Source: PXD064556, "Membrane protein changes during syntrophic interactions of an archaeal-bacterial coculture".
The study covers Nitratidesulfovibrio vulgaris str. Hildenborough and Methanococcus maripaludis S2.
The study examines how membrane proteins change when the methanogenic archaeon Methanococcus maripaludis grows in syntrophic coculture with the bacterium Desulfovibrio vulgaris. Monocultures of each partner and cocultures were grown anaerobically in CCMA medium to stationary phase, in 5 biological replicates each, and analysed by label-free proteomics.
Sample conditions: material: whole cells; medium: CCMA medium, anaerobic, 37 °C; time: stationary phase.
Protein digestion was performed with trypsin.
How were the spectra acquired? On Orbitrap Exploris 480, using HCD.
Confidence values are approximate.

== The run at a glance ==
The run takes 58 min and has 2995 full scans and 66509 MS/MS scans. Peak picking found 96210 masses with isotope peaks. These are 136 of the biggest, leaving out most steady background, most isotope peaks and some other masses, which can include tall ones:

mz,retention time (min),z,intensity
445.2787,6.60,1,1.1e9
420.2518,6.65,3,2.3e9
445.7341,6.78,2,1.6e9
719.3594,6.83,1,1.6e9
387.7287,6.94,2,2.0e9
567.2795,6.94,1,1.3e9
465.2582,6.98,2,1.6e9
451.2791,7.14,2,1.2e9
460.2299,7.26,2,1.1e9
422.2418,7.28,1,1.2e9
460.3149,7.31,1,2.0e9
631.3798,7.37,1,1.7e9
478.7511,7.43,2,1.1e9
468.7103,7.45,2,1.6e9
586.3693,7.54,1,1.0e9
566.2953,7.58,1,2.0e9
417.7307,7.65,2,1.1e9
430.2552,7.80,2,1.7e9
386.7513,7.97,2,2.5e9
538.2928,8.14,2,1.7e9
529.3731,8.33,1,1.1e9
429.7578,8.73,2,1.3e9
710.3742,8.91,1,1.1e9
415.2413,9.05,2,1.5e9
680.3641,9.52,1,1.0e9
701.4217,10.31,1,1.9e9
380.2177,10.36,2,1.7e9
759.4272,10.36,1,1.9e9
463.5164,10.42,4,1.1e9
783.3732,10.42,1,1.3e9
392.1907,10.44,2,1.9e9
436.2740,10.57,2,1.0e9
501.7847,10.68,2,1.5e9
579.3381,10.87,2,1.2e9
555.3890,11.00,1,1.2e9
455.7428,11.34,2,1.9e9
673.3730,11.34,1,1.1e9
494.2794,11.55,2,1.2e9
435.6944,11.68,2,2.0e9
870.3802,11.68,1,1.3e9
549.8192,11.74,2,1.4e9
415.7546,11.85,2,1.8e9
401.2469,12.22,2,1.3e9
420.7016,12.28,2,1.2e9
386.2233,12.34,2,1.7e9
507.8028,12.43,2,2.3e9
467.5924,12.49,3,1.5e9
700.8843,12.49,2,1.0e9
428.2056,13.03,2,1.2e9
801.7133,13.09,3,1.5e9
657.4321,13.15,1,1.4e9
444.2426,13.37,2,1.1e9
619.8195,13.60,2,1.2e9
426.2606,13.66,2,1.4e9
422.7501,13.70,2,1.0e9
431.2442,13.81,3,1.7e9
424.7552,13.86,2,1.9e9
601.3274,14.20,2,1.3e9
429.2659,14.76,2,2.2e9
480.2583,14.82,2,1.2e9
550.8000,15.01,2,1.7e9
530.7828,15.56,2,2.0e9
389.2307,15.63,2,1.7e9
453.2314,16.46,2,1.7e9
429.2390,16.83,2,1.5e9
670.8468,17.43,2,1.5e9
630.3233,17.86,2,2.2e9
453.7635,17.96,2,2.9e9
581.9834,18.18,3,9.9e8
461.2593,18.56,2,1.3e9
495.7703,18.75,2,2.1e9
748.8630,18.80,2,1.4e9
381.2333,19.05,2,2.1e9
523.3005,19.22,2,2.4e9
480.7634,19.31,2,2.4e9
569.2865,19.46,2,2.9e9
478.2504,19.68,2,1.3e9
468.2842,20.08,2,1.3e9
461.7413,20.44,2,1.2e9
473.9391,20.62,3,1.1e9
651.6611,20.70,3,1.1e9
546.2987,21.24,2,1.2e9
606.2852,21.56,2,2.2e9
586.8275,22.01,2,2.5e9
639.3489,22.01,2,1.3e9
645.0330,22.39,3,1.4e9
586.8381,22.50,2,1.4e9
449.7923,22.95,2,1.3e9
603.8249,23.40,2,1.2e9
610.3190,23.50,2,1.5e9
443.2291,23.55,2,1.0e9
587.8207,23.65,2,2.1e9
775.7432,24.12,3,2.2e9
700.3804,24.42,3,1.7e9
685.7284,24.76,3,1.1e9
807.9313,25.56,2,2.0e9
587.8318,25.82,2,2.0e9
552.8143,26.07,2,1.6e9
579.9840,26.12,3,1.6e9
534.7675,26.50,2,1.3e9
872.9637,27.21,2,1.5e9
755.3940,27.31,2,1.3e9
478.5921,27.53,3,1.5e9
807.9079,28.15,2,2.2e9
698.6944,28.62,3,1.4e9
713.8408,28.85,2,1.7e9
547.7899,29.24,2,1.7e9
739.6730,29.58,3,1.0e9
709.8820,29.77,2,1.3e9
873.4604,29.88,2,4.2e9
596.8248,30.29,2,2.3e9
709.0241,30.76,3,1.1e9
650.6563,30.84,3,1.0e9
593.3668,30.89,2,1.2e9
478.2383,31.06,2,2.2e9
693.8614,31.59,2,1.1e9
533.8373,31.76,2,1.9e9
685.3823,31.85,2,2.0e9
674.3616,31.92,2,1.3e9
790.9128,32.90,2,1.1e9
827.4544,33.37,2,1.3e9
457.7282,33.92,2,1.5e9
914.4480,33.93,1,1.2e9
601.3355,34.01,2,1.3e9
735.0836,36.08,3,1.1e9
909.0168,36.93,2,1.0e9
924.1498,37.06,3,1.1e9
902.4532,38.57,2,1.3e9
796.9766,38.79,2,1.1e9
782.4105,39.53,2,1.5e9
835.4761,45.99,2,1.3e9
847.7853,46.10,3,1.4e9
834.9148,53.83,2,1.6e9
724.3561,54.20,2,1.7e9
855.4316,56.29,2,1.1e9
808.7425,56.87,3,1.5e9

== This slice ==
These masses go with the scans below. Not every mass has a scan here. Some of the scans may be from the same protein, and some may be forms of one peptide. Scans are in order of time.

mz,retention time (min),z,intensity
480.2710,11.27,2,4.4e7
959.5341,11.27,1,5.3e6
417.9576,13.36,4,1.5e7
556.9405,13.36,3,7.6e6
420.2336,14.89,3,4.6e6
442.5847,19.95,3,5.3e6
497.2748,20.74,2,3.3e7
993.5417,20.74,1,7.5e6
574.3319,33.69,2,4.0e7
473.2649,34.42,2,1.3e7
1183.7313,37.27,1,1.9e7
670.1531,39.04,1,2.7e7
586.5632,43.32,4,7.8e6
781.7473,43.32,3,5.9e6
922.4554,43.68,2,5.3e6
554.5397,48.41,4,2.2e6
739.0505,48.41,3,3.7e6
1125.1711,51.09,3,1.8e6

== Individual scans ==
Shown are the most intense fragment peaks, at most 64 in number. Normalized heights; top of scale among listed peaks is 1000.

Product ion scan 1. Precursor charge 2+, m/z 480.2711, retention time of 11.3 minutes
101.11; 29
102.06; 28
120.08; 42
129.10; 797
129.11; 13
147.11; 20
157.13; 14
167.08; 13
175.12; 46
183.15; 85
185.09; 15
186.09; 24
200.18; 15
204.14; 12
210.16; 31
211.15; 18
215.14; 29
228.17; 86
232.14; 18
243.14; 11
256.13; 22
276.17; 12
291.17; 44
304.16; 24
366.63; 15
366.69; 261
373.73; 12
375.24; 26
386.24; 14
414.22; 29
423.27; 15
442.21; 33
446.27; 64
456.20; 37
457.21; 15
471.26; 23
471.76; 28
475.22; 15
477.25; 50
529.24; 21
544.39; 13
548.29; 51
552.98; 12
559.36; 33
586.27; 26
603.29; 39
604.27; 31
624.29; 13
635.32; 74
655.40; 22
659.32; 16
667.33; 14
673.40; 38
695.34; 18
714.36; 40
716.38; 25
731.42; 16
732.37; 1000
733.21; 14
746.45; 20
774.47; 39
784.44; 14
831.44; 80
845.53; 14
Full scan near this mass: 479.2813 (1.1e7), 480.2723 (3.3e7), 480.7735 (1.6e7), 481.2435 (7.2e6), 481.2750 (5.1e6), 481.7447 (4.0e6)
What each peak is:
147.11 → y1 +K
204.14 → y2 +G
291.17 → y3 +S
477.25 → y4 +W
548.29 → y5 +A
635.32 → y6 +S
732.37 → y7 +P
366.69 → y7++
831.44 → y8 +V
228.17 → b2 +KV
129.10 → y1-H2O
714.36 → y7-H2O
210.16 → b2-H2O
211.15 → b2-NH3
101.11 → a1
200.18 → a2
471.26 → p-H2O++
471.76 → p-NH3++
167.08 → internal PS-H2O
185.09 → internal PS
256.13 → internal PSA
442.21 → internal PSAW
529.24 → internal PSAWS
586.27 → internal PSAWSG
Candidate: KVPSAWSGK (0.99)

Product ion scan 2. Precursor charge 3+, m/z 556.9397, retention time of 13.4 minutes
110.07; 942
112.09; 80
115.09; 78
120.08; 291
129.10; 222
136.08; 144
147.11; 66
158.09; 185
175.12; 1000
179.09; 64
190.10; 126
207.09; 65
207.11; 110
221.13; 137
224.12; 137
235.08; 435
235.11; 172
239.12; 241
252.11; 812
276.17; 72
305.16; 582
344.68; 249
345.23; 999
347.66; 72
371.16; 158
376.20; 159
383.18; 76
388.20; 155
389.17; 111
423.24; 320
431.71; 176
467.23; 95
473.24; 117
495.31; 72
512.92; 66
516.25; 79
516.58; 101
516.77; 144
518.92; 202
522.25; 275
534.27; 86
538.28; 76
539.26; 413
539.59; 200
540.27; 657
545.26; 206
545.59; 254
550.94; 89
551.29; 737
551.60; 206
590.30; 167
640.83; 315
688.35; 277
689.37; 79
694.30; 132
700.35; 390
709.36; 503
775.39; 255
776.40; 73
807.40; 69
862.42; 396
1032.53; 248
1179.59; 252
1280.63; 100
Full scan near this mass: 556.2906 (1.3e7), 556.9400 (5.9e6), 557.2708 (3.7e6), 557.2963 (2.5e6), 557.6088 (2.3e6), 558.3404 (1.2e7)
What each peak is:
175.12 → y1 +R
276.17 → y2 +T
423.24 → y3 +F
688.35 → y5 +HQ
344.68 → y5++
775.39 → y6 +S
388.20 → y6++
862.42 → y7 +S
431.71 → y7++
1032.53 → y9 +GL
516.77 → y9++
1179.59 → y10 +F
590.30 → y10++
1280.63 → y11 +T
640.83 → y11++
709.36 → y12++ +H
473.24 → y12+++
518.92 → y13+++ +H
252.11 → b2 +NH
389.17 → b3 +H
694.30 → b6 +TFG
347.66 → b6++
807.40 → b7 +L
158.09 → y1-NH3
534.27 → y4-NH3
700.35 → y12-H2O++
235.08 → b2-NH3
371.16 → b3-H2O
224.12 → a2
550.94 → p-H2O+++
239.12 → internal HT
110.07 → imm(H)
112.09 → imm(R-NH3)
120.08 → imm(F)
Candidate: NHHTFGLSSHQFTR (0.99)

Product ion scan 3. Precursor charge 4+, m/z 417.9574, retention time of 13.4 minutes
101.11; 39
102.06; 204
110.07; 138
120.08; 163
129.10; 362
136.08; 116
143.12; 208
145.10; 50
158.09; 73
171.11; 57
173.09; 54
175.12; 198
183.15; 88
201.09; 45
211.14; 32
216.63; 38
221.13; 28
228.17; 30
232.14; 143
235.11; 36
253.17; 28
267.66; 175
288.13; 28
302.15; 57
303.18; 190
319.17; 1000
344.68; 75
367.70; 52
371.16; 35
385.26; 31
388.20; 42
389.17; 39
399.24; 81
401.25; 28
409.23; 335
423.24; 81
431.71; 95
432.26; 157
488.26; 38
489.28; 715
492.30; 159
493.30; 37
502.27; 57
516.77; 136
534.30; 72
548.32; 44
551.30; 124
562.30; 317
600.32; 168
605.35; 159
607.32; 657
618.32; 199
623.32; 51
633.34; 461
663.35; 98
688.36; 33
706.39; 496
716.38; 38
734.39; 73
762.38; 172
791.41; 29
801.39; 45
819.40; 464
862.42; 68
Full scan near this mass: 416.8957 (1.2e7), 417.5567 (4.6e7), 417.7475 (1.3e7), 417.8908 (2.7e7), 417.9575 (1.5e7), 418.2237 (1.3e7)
Same neutral mass as scan 2, in a different charge state and at about the same time. The peaks in common include that scan's y1, y3, y5, y5++, y6++, y7, y7++ and y9++.
What each peak is:
175.12 → y1 +R
423.24 → y3 +FT
551.30 → y4 +Q
688.36 → y5 +H
344.68 → y5++
388.20 → y6++ +S
862.42 → y7 +S
431.71 → y7++
488.26 → y8++ +L
516.77 → y9++ +G
389.17 → b3 +NHH
158.09 → y1-NH3
371.16 → b3-H2O
110.07 → imm(H)
120.08 → imm(F)
Candidate: NHHTFGLSSHQFTR (0.90)
Apparently also in the isolation window: LREYAEGISGR (3+, m/z 417.56): y2 232.14, y3 319.17, b3 399.24, y4 432.26, y5 489.28, b4 562.30, y6 618.32, b5 633.34, b6 762.38, b7 819.40

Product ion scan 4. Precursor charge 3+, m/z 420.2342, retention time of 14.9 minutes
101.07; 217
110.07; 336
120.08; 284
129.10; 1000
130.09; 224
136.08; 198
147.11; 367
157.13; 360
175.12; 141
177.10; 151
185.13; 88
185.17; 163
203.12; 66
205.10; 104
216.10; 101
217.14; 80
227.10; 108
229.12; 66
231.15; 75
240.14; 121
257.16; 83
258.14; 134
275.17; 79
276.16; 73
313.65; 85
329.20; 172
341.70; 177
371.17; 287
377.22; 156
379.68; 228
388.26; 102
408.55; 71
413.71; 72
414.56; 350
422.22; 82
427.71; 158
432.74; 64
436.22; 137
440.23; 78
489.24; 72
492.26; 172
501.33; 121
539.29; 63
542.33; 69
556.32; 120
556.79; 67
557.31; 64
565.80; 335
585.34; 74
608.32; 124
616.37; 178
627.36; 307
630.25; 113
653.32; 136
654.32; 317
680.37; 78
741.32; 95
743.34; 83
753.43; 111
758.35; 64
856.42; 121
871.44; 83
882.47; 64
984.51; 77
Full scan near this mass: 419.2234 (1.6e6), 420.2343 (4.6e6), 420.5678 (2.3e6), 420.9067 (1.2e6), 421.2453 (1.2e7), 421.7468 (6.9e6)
What each peak is:
147.11 → y1 +K
275.17 → y2 +Q
388.26 → y3 +L
616.37 → y5 +DL
753.43 → y6 +H
882.47 → y7 +E
492.26 → y8++ +T
565.80 → y9++ +F
377.22 → b3 +KFT
758.35 → b6 +EHD
379.68 → b6++
871.44 → b7 +L
436.22 → b7++
984.51 → b8 +L
556.79 → b9++ +Q
129.10 → y1-H2O
130.09 → y1-NH3
257.16 → y2-H2O
258.14 → y2-NH3
432.74 → y7-H2O++
489.24 → b4-NH3
313.65 → b5-NH3++
741.32 → b6-NH3
371.17 → b6-NH3++
427.71 → b7-NH3++
414.56 → p-NH3+++
229.12 → internal DL
101.07 → imm(Q)
110.07 → imm(H)
120.08 → imm(F)
Candidate: KFTEHDLLQK (0.99)

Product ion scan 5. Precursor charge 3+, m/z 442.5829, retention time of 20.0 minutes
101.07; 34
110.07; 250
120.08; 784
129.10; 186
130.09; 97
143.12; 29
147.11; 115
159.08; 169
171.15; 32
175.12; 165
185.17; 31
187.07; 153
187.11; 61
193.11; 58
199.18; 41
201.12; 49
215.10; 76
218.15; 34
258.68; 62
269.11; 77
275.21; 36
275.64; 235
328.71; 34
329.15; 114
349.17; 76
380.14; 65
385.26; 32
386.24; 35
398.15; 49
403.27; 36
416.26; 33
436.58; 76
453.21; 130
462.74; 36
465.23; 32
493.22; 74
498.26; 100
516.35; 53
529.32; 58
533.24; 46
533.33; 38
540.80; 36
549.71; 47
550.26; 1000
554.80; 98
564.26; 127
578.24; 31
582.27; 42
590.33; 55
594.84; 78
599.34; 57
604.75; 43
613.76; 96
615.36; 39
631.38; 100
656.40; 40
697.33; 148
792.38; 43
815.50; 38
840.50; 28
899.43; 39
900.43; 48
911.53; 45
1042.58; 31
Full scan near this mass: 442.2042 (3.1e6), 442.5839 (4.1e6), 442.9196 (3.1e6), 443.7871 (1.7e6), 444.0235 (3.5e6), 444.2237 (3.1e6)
What each peak is:
147.11 → y1 +K
275.21 → y2 +K
403.27 → y3 +Q
516.35 → y4 +L
258.68 → y4++
631.38 → y5 +D
815.50 → y7 +AL
398.15 → b3 +EMH
582.27 → b5 +IA
129.10 → y1-H2O
130.09 → y1-NH3
385.26 → y3-H2O
386.24 → y3-NH3
590.33 → y10-NH3++
380.14 → b3-H2O
493.22 → b4-H2O
564.26 → b5-H2O
792.38 → b7-H2O
436.58 → p-H2O+++
101.07 → imm(Q)
110.07 → imm(H)
Candidate: EMHIALDLQKK (0.99)

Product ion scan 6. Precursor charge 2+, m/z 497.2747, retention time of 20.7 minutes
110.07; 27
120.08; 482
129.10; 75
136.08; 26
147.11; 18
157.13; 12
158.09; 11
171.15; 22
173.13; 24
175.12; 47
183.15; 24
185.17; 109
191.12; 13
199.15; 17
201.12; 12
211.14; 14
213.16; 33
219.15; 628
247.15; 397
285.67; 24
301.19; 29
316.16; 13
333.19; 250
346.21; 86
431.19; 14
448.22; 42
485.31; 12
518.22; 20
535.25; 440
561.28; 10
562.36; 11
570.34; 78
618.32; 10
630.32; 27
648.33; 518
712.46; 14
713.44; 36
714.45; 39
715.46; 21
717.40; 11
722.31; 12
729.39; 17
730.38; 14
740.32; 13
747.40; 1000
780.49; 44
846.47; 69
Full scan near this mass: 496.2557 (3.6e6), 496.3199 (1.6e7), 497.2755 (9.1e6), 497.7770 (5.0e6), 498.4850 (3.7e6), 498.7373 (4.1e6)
What each peak is:
175.12 → y1 +R
333.19 → y3 +GT
448.22 → y4 +D
535.25 → y5 +S
648.33 → y6 +I
747.40 → y7 +V
846.47 → y8 +V
247.15 → b2 +FV
346.21 → b3 +V
158.09 → y1-NH3
316.16 → y3-NH3
431.19 → y4-NH3
518.22 → y5-NH3
630.32 → y6-H2O
729.39 → y7-H2O
730.38 → y7-NH3
219.15 → a2
171.15 → internal VV-CO
173.13 → internal IS-CO
185.17 → internal VI-CO
199.15 → internal VV
201.12 → internal IS
213.16 → internal VI
120.08 → imm(F)
Candidate: FVVISDGTR (0.99)

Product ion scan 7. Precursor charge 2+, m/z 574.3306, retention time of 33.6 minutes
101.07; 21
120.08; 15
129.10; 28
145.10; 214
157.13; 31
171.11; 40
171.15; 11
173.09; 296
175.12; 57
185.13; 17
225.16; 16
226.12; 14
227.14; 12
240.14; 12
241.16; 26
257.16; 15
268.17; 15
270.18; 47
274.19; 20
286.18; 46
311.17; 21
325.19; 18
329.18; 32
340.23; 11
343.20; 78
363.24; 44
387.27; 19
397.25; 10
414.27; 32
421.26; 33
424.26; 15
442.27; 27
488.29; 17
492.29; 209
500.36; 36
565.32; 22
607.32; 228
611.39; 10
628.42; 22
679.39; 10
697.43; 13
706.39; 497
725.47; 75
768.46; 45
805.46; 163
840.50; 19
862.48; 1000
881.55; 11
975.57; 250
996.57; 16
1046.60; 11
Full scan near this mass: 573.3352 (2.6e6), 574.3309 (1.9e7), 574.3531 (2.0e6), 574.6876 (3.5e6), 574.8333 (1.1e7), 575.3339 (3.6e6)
What each peak is:
175.12 → y1 +R
274.19 → y2 +V
421.26 → y3 +F
492.29 → y4 +A
607.32 → y5 +D
706.39 → y6 +V
805.46 → y7 +V
862.48 → y8 +G
975.57 → y9 +I
488.29 → y9++
1046.60 → y10 +A
173.09 → b2 +TA
286.18 → b3 +I
343.20 → b4 +G
442.27 → b5 +V
257.16 → y2-NH3
268.17 → b3-H2O
325.19 → b4-H2O
424.26 → b5-H2O
145.10 → a2
414.27 → a5
565.32 → p-H2O++
157.13 → internal AI-CO
171.11 → internal IG
185.13 → internal AI
270.18 → internal IGV
120.08 → imm(F)
Candidate: TAIGVVDAFVR (0.99)

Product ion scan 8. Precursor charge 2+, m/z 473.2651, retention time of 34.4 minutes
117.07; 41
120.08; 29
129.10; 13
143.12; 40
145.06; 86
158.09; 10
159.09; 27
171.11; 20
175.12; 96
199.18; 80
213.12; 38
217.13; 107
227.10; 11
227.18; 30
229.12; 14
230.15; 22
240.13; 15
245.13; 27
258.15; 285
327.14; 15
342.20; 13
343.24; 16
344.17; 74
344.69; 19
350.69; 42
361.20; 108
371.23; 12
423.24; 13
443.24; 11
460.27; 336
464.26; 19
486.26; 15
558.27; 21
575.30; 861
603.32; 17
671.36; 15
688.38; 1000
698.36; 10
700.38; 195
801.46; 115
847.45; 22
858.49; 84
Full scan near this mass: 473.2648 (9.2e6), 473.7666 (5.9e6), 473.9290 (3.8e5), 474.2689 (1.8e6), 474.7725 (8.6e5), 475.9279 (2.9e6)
What each peak is:
175.12 → y1 +R
361.20 → y2 +W
460.27 → y3 +V
575.30 → y4 +D
688.38 → y5 +L
344.69 → y5++
801.46 → y6 +L
858.49 → y7 +G
145.06 → b2 +SG
258.15 → b3 +L
371.23 → b4 +L
158.09 → y1-NH3
344.17 → y2-NH3
443.24 → y3-NH3
558.27 → y4-NH3
671.36 → y5-NH3
240.13 → b3-H2O
117.07 → a2
230.15 → a3
464.26 → p-H2O++
143.12 → internal GL-CO
171.11 → internal GL
199.18 → internal LL-CO
227.18 → internal LL
229.12 → internal LD
342.20 → internal LLD
159.09 → imm(W)
Candidate: SGLLDVWR (0.99)

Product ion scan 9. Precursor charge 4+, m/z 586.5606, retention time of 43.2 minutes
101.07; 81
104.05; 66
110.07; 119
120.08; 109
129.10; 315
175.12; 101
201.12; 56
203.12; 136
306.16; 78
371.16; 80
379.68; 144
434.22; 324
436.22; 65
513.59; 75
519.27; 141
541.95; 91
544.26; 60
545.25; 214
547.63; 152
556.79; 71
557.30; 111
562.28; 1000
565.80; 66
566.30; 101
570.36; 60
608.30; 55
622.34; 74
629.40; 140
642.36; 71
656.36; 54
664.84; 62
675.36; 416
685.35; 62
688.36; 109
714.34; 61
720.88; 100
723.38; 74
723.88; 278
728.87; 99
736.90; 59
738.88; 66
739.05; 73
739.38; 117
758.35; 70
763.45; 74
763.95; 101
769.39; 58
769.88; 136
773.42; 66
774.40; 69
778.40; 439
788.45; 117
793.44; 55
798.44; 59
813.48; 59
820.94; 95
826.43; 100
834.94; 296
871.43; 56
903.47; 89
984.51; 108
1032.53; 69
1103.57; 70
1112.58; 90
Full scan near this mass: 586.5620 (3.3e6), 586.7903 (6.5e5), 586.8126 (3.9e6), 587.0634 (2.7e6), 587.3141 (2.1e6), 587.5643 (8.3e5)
Compared with scan 4, this peptide measures about 1084.53 Da heavier. Recurring here: that scan's b6, b6++, b7, b7++, b8 and b9++.
What each peak is:
175.12 → y1 +R
306.16 → y2 +M
434.22 → y3 +Q
562.28 → y4 +Q
675.36 → y5 +I
788.45 → y6 +I
903.47 → y7 +D
1032.53 → y8 +E
1103.57 → y9 +A
736.90 → y12++ +LQK
793.44 → y13++ +L
739.05 → y18+++
758.35 → b6
379.68 → b6++
871.43 → b7 +L
436.22 → b7++
984.51 → b8 +L
1112.58 → b9 +Q
556.79 → b9++
656.36 → b11++ +KA
720.88 → b12++ +E
778.40 → b13++ +D
519.27 → b13+++
834.94 → b14++ +I
544.26 → y4-H2O
545.25 → y4-NH3
371.16 → b6-NH3++
769.39 → b13-H2O++
769.88 → b13-NH3++
826.43 → b14-NH3++
101.07 → imm(Q)
104.05 → imm(M)
110.07 → imm(H)
120.08 → imm(F)
739.38 → y18+++ iso1
Candidate: KFTEHDLLQKAEDIIQQMR (0.99)

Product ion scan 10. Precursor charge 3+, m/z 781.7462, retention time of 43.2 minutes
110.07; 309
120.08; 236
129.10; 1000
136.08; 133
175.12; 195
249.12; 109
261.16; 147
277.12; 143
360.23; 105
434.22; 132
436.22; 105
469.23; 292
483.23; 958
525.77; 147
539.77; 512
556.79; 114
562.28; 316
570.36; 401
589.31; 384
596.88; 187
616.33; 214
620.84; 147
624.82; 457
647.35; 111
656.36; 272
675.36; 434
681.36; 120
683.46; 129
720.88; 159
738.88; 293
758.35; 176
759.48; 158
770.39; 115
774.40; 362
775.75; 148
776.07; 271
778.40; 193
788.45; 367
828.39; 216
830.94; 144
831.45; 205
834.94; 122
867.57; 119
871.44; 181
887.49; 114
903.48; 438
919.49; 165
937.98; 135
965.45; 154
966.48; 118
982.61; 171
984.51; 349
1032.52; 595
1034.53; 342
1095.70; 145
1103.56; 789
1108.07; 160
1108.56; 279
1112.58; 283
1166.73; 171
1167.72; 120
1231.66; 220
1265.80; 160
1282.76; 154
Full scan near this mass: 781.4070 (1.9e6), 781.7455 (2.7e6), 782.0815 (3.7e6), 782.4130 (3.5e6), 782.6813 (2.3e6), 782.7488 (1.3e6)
The same neutral mass as scan 9, at another charge and at about the same time. The peaks in common include scan 9's y1, y3, y4, y5, y6, y7, y8 and y9.
What each peak is:
175.12 → y1 +R
434.22 → y3 +QM
562.28 → y4 +Q
675.36 → y5 +I
788.45 → y6 +I
903.48 → y7 +D
1032.52 → y8 +E
1103.56 → y9 +A
1231.66 → y10 +K
616.33 → y10++
919.49 → y15++
1034.53 → y17++ +TE
1108.07 → y18++ +F
758.35 → b6
871.44 → b7 +L
436.22 → b7++
984.51 → b8 +L
1112.58 → b9 +Q
556.79 → b9++
620.84 → b10++ +K
656.36 → b11++ +A
720.88 → b12++ +E
778.40 → b13++ +D
834.94 → b14++ +I
647.35 → b11-H2O++
776.07 → p-NH3+++
249.12 → internal FT
110.07 → imm(H)
120.08 → imm(F)
1108.56 → y18++ iso1
Candidate: KFTEHDLLQKAEDIIQQMR (0.99)

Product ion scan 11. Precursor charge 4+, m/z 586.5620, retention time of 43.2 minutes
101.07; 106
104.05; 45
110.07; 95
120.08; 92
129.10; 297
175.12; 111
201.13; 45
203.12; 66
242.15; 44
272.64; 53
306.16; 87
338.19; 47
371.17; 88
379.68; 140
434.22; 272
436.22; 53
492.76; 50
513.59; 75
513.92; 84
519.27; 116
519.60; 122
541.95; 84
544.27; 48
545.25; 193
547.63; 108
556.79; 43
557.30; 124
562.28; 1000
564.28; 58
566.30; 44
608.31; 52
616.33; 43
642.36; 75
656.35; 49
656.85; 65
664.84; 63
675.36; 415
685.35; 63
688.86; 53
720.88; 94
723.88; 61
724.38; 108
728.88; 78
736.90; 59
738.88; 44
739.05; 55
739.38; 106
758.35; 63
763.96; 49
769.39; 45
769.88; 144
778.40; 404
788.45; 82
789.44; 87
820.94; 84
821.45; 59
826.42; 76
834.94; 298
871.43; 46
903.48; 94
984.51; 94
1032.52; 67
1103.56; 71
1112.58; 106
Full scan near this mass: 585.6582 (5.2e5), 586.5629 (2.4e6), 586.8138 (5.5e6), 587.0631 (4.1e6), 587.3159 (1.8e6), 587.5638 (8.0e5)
The same neutral mass as scan 10, at another charge and at about the same time. The peaks in common include that scan's y3, y4, y5, y6, y7, y8, y9 and y10++.
What each peak is:
175.12 → y1 +R
306.16 → y2 +M
434.22 → y3 +Q
562.28 → y4 +Q
675.36 → y5 +I
338.19 → y5++
788.45 → y6 +I
903.48 → y7 +D
1032.52 → y8 +E
1103.56 → y9 +A
616.33 → y10++ +K
736.90 → y12++ +LQ
739.05 → y18+++
758.35 → b6
379.68 → b6++
871.43 → b7 +L
436.22 → b7++
984.51 → b8 +L
492.76 → b8++
1112.58 → b9 +Q
556.79 → b9++
656.35 → b11++ +KA
720.88 → b12++ +E
778.40 → b13++ +D
519.27 → b13+++
834.94 → b14++ +I
544.27 → y4-H2O
545.25 → y4-NH3
371.17 → b6-NH3++
769.39 → b13-H2O++
769.88 → b13-NH3++
826.42 → b14-NH3++
242.15 → internal LQ
101.07 → imm(Q)
104.05 → imm(M)
110.07 → imm(H)
120.08 → imm(F)
519.60 → b13+++ iso1
656.85 → b11++ iso1
739.38 → y18+++ iso1
Candidate: KFTEHDLLQKAEDIIQQMR (0.99)

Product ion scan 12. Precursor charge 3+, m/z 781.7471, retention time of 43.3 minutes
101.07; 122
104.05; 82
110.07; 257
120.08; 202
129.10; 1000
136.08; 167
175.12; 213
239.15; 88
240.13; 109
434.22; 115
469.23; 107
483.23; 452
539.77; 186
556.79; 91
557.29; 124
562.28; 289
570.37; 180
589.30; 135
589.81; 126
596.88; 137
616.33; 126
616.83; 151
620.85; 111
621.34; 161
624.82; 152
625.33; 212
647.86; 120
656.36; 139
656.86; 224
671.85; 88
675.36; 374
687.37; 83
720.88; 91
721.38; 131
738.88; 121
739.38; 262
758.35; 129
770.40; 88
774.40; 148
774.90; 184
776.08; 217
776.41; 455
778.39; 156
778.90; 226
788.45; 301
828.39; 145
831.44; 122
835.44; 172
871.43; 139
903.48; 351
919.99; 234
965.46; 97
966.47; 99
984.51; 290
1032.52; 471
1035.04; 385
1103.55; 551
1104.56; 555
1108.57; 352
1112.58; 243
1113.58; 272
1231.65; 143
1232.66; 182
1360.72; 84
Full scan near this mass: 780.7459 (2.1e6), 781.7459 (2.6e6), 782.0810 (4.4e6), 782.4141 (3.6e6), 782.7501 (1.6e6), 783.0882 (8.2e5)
Same neutral mass as scan 11, in a different charge state and at about the same time. The peaks in common include scan 11's y3, y4, y5, y6, y7, y8, y9 and y10++.
What each peak is:
175.12 → y1 +R
434.22 → y3 +QM
562.28 → y4 +Q
675.36 → y5 +I
788.45 → y6 +I
903.48 → y7 +D
1032.52 → y8 +E
1103.55 → y9 +A
1231.65 → y10 +K
616.33 → y10++
758.35 → b6
871.43 → b7 +L
984.51 → b8 +L
1112.58 → b9 +Q
556.79 → b9++
620.85 → b10++ +K
656.36 → b11++ +A
720.88 → b12++ +E
778.39 → b13++ +D
671.85 → y11-NH3++
101.07 → imm(Q)
104.05 → imm(M)
110.07 → imm(H)
120.08 → imm(F)
557.29 → b9++ iso1
616.83 → y10++ iso1
621.34 → b10++ iso1
721.38 → b12++ iso1
778.90 → b13++ iso1
1104.56 → y9 iso1
1113.58 → b9 iso1
1232.66 → y10 iso1
Candidate: KFTEHDLLQKAEDIIQQMR (0.99)

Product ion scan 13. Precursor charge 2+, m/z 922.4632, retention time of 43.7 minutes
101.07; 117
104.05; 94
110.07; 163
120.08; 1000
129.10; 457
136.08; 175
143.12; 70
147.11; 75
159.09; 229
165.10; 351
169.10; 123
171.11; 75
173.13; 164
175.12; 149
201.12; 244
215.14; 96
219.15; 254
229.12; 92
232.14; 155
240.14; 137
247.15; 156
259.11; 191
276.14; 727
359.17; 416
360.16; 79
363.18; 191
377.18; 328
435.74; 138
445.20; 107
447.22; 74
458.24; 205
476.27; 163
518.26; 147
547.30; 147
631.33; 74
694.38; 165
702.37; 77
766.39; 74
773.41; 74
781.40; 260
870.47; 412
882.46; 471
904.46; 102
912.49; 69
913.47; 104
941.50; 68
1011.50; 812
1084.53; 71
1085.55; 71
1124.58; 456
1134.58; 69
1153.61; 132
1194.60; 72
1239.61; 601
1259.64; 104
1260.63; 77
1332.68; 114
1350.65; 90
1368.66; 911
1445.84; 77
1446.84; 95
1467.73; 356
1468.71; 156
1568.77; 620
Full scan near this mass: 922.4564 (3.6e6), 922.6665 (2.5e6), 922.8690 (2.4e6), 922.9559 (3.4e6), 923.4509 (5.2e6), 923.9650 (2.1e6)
What each peak is:
175.12 → y1 +R
232.14 → y2 +G
363.18 → y3 +M
476.27 → y4 +L
547.30 → y5 +A
694.38 → y6 +F
781.40 → y7 +S
882.46 → y8 +T
1011.50 → y9 +E
1124.58 → y10 +I
1239.61 → y11 +D
1467.73 → y13 +VE
1568.77 → y14 +T
276.14 → b2 +FQ
377.18 → b3 +T
1350.65 → y12-H2O
259.11 → b2-NH3
359.17 → b3-H2O
360.16 → b3-NH3
458.24 → b4-H2O
173.13 → internal TV-CO
201.12 → internal TV
229.12 → internal VE
445.20 → internal TVED
101.07 → imm(Q)
104.05 → imm(M)
120.08 → imm(F)
Candidate: FQTVEDIETSFALMGR (0.90)

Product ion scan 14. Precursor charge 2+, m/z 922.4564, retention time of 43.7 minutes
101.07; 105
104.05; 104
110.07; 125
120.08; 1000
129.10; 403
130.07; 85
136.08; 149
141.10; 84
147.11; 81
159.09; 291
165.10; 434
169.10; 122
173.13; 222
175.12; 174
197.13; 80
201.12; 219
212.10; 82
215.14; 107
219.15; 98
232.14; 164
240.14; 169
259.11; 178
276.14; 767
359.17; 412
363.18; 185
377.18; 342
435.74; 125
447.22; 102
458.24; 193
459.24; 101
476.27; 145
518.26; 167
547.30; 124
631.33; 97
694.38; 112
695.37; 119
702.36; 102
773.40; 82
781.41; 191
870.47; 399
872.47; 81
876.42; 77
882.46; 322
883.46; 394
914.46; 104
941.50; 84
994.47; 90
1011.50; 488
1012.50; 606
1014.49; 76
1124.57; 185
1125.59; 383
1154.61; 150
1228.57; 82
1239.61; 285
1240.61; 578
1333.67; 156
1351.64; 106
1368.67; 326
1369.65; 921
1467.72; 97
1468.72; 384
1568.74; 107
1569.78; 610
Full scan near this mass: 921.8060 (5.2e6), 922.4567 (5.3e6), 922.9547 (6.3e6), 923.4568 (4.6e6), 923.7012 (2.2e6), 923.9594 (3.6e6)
Same precursor as scan 13 and at about the same time. The peaks in common include that scan's y6, y7, y8, y9, y10, y11, y13 and y14.
What each peak is:
175.12 → y1 +R
232.14 → y2 +G
363.18 → y3 +M
476.27 → y4 +L
547.30 → y5 +A
694.38 → y6 +F
781.41 → y7 +S
882.46 → y8 +T
1011.50 → y9 +E
1124.57 → y10 +I
1239.61 → y11 +D
1368.67 → y12 +E
1467.72 → y13 +V
1568.74 → y14 +T
276.14 → b2 +FQ
377.18 → b3 +T
459.24 → y4-NH3
994.47 → y9-NH3
1351.64 → y12-NH3
259.11 → b2-NH3
359.17 → b3-H2O
458.24 → b4-H2O
173.13 → internal TV-CO
201.12 → internal TV
101.07 → imm(Q)
104.05 → imm(M)
120.08 → imm(F)
1012.50 → y9 iso1
Candidate: FQTVEDIETSFALMGR (0.99)

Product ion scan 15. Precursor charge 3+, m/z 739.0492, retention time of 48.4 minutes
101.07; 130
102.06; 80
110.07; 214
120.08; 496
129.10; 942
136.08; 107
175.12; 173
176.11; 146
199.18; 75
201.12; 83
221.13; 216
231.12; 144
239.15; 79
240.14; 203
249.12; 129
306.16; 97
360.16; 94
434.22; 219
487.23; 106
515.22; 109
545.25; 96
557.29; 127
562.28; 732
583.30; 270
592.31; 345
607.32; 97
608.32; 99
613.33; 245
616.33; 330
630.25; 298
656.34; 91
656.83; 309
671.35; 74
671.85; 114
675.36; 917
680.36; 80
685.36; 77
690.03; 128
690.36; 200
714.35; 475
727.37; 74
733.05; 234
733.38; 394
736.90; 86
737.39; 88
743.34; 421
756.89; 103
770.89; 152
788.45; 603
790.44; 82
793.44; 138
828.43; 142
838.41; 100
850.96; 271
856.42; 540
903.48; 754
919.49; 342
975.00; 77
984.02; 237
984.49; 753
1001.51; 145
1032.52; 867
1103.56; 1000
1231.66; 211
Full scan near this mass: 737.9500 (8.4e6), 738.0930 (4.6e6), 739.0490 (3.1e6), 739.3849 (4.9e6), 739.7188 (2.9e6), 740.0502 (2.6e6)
Against scan 9, the neutral mass is about 128.09 Da lighter. The peaks in common include that scan's y4, y5, y6, y7, y8, y9, y12++ and y13++. Moved by the same mass, divided by the ion's charge: scan 9's b6 to 630.25 (b5 here), b7 to 743.34 (b6 here), b8 to 856.42 (b7 here), b9 to 984.49 (b8 here), b11++ to 592.31 (b10++ here).
What each peak is:
175.12 → y1 +R
306.16 → y2 +M
434.22 → y3 +Q
562.28 → y4 +Q
675.36 → y5 +I
788.45 → y6 +I
903.48 → y7 +D
1032.52 → y8 +E
1103.56 → y9 +A
1231.66 → y10 +K
616.33 → y10++
680.36 → y11++ +Q
736.90 → y12++ +L
793.44 → y13++ +L
850.96 → y14++ +D
919.49 → y15++ +H
613.33 → y15+++
984.02 → y16++ +E
656.34 → y16+++
690.03 → y17+++ +T
249.12 → b2 +FT
515.22 → b4 +EH
630.25 → b5 +D
743.34 → b6 +L
856.42 → b7 +L
984.49 → b8 +Q
592.31 → b10++ +KA
656.83 → b11++ +E
714.35 → b12++ +D
770.89 → b13++ +I
545.25 → y4-NH3
607.32 → y10-H2O++
671.35 → y11-H2O++
671.85 → y11-NH3++
975.00 → y16-H2O++
231.12 → b2-H2O
360.16 → b3-H2O
838.41 → b7-H2O
583.30 → b10-H2O++
221.13 → a2
487.23 → a4
828.43 → a7
733.05 → p-H2O+++
733.38 → p-NH3+++
101.07 → imm(Q)
102.06 → imm(E)
110.07 → imm(H)
120.08 → imm(F)
690.36 → y17+++ iso1
Candidate: FTEHDLLQKAEDIIQQMR (0.99)

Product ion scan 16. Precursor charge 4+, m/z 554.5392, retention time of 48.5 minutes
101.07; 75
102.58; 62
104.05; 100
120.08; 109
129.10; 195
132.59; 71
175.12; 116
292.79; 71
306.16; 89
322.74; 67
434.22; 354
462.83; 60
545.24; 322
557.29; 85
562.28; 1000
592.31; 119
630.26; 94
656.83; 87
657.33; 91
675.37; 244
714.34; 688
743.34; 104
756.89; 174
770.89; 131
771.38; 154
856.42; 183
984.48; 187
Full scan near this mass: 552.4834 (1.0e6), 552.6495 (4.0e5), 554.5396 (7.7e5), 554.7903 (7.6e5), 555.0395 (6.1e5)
Same neutral mass as scan 15, in a different charge state and at about the same time. The peaks in common include that scan's b11++, b12++, b13++, y1, y2, y3, y4 and y5.
What each peak is:
175.12 → y1 +R
306.16 → y2 +M
434.22 → y3 +Q
562.28 → y4 +Q
675.37 → y5 +I
630.26 → b5
743.34 → b6 +L
856.42 → b7 +L
984.48 → b8 +Q
592.31 → b10++ +KA
656.83 → b11++ +E
714.34 → b12++ +D
770.89 → b13++ +I
545.24 → y4-NH3
101.07 → imm(Q)
104.05 → imm(M)
120.08 → imm(F)
657.33 → b11++ iso1
Candidate: FTEHDLLQKAEDIIQQMR (0.99)

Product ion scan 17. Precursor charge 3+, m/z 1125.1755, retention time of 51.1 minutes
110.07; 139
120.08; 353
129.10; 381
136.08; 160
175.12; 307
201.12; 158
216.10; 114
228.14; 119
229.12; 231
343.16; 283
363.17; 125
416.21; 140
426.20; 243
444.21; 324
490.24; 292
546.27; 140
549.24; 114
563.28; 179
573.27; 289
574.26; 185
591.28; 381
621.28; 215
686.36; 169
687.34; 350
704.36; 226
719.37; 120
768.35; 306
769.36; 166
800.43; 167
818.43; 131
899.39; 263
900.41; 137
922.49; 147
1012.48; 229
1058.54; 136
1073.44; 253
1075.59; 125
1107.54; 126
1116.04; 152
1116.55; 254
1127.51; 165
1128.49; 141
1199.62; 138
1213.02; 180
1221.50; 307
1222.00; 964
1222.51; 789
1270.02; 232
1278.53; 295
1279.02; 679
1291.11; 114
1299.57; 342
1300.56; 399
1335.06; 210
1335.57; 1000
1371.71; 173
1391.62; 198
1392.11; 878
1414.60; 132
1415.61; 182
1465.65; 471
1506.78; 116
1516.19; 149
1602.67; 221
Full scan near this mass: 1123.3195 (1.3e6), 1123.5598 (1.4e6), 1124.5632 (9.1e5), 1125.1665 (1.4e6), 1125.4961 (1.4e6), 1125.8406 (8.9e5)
What each peak is:
175.12 → y1 +R
490.24 → y3 +WE
621.28 → y4 +M
768.35 → y5 +F
899.39 → y6 +M
1012.48 → y7 +L
1127.51 → y8 +D
1299.57 → y10 +GD
1414.60 → y11 +D
1602.67 → y13 +GM
1221.50 → y20++
1279.02 → y21++ +N(+0.98)
1335.57 → y22++ +I
1392.11 → y23++ +I
1465.65 → y24++ +F
229.12 → b2 +LD
343.16 → b3 +N
444.21 → b4 +T
591.28 → b5 +F
704.36 → b6 +I
1270.02 → y21-H2O++
426.20 → b4-H2O
573.27 → b5-H2O
574.26 → b5-NH3
686.36 → b6-H2O
687.34 → b6-NH3
800.43 → b7-NH3
201.12 → a2
416.21 → a4
563.28 → a5
216.10 → internal NT
363.17 → internal NTF
110.07 → imm(H)
120.08 → imm(F)
1415.61 → y11 iso1
Candidate: LDNTFIIN(+0.98)PAEHFEEGMDGDDLMFMWER (0.70); or LDNTFIINPAEHFEEGMDGDDLMFMWER as its M+1 isotope (0.20)
The 1 Da shift has two readings: isotope or deamidation.

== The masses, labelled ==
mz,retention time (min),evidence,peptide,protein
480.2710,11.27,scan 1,KVPSAWSGK,Damage-control phosphatase ARMT1-like metal-binding domain-containing protein (Q72AV3)
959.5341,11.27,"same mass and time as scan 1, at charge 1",KVPSAWSGK,Damage-control phosphatase ARMT1-like metal-binding domain-containing protein (Q72AV3)
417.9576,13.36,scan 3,NHHTFGLSSHQFTR,Damage-control phosphatase ARMT1-like metal-binding domain-containing protein (Q72AV3)
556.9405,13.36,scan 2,NHHTFGLSSHQFTR,Damage-control phosphatase ARMT1-like metal-binding domain-containing protein (Q72AV3)
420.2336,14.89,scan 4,KFTEHDLLQK,Damage-control phosphatase ARMT1-like metal-binding domain-containing protein (Q72AV3)
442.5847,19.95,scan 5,EMHIALDLQKK,Damage-control phosphatase ARMT1-like metal-binding domain-containing protein (Q72AV3)
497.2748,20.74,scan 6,FVVISDGTR,Damage-control phosphatase ARMT1-like metal-binding domain-containing protein (Q72AV3)
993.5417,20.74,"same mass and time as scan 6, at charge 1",FVVISDGTR,Damage-control phosphatase ARMT1-like metal-binding domain-containing protein (Q72AV3)
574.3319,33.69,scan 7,TAIGVVDAFVR,Damage-control phosphatase ARMT1-like metal-binding domain-containing protein (Q72AV3)
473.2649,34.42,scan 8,SGLLDVWR,Damage-control phosphatase ARMT1-like metal-binding domain-containing protein (Q72AV3)
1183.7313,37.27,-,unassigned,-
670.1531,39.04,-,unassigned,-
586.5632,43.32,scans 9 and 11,KFTEHDLLQKAEDIIQQMR,Damage-control phosphatase ARMT1-like metal-binding domain-containing protein (Q72AV3)
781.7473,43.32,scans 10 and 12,KFTEHDLLQKAEDIIQQMR,Damage-control phosphatase ARMT1-like metal-binding domain-containing protein (Q72AV3)
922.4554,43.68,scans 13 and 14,FQTVEDIETSFALMGR,Damage-control phosphatase ARMT1-like metal-binding domain-containing protein (Q72AV3)
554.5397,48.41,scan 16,FTEHDLLQKAEDIIQQMR,Damage-control phosphatase ARMT1-like metal-binding domain-containing protein (Q72AV3)
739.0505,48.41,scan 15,FTEHDLLQKAEDIIQQMR,Damage-control phosphatase ARMT1-like metal-binding domain-containing protein (Q72AV3)
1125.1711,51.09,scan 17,LDNTFIIN(+0.98)PAEHFEEGMDGDDLMFMWER (uncertain),Damage-control phosphatase ARMT1-like metal-binding domain-containing protein (Q72AV3)

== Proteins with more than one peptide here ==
- Scans 1, 2, 3, 4, 5, 6, 7, 8, 9, 10, 11, 12, 13, 14, 15, 16 and 17: 11 peptides of Damage-control phosphatase ARMT1-like metal-binding domain-containing protein (DVU_1887, Q72AV3, Nitratidesulfovibrio vulgaris). These scans cover residues 329-337, 366-379, 405-423, 448-458, 464-491, 495-527 and 538-548 of its 580 residues.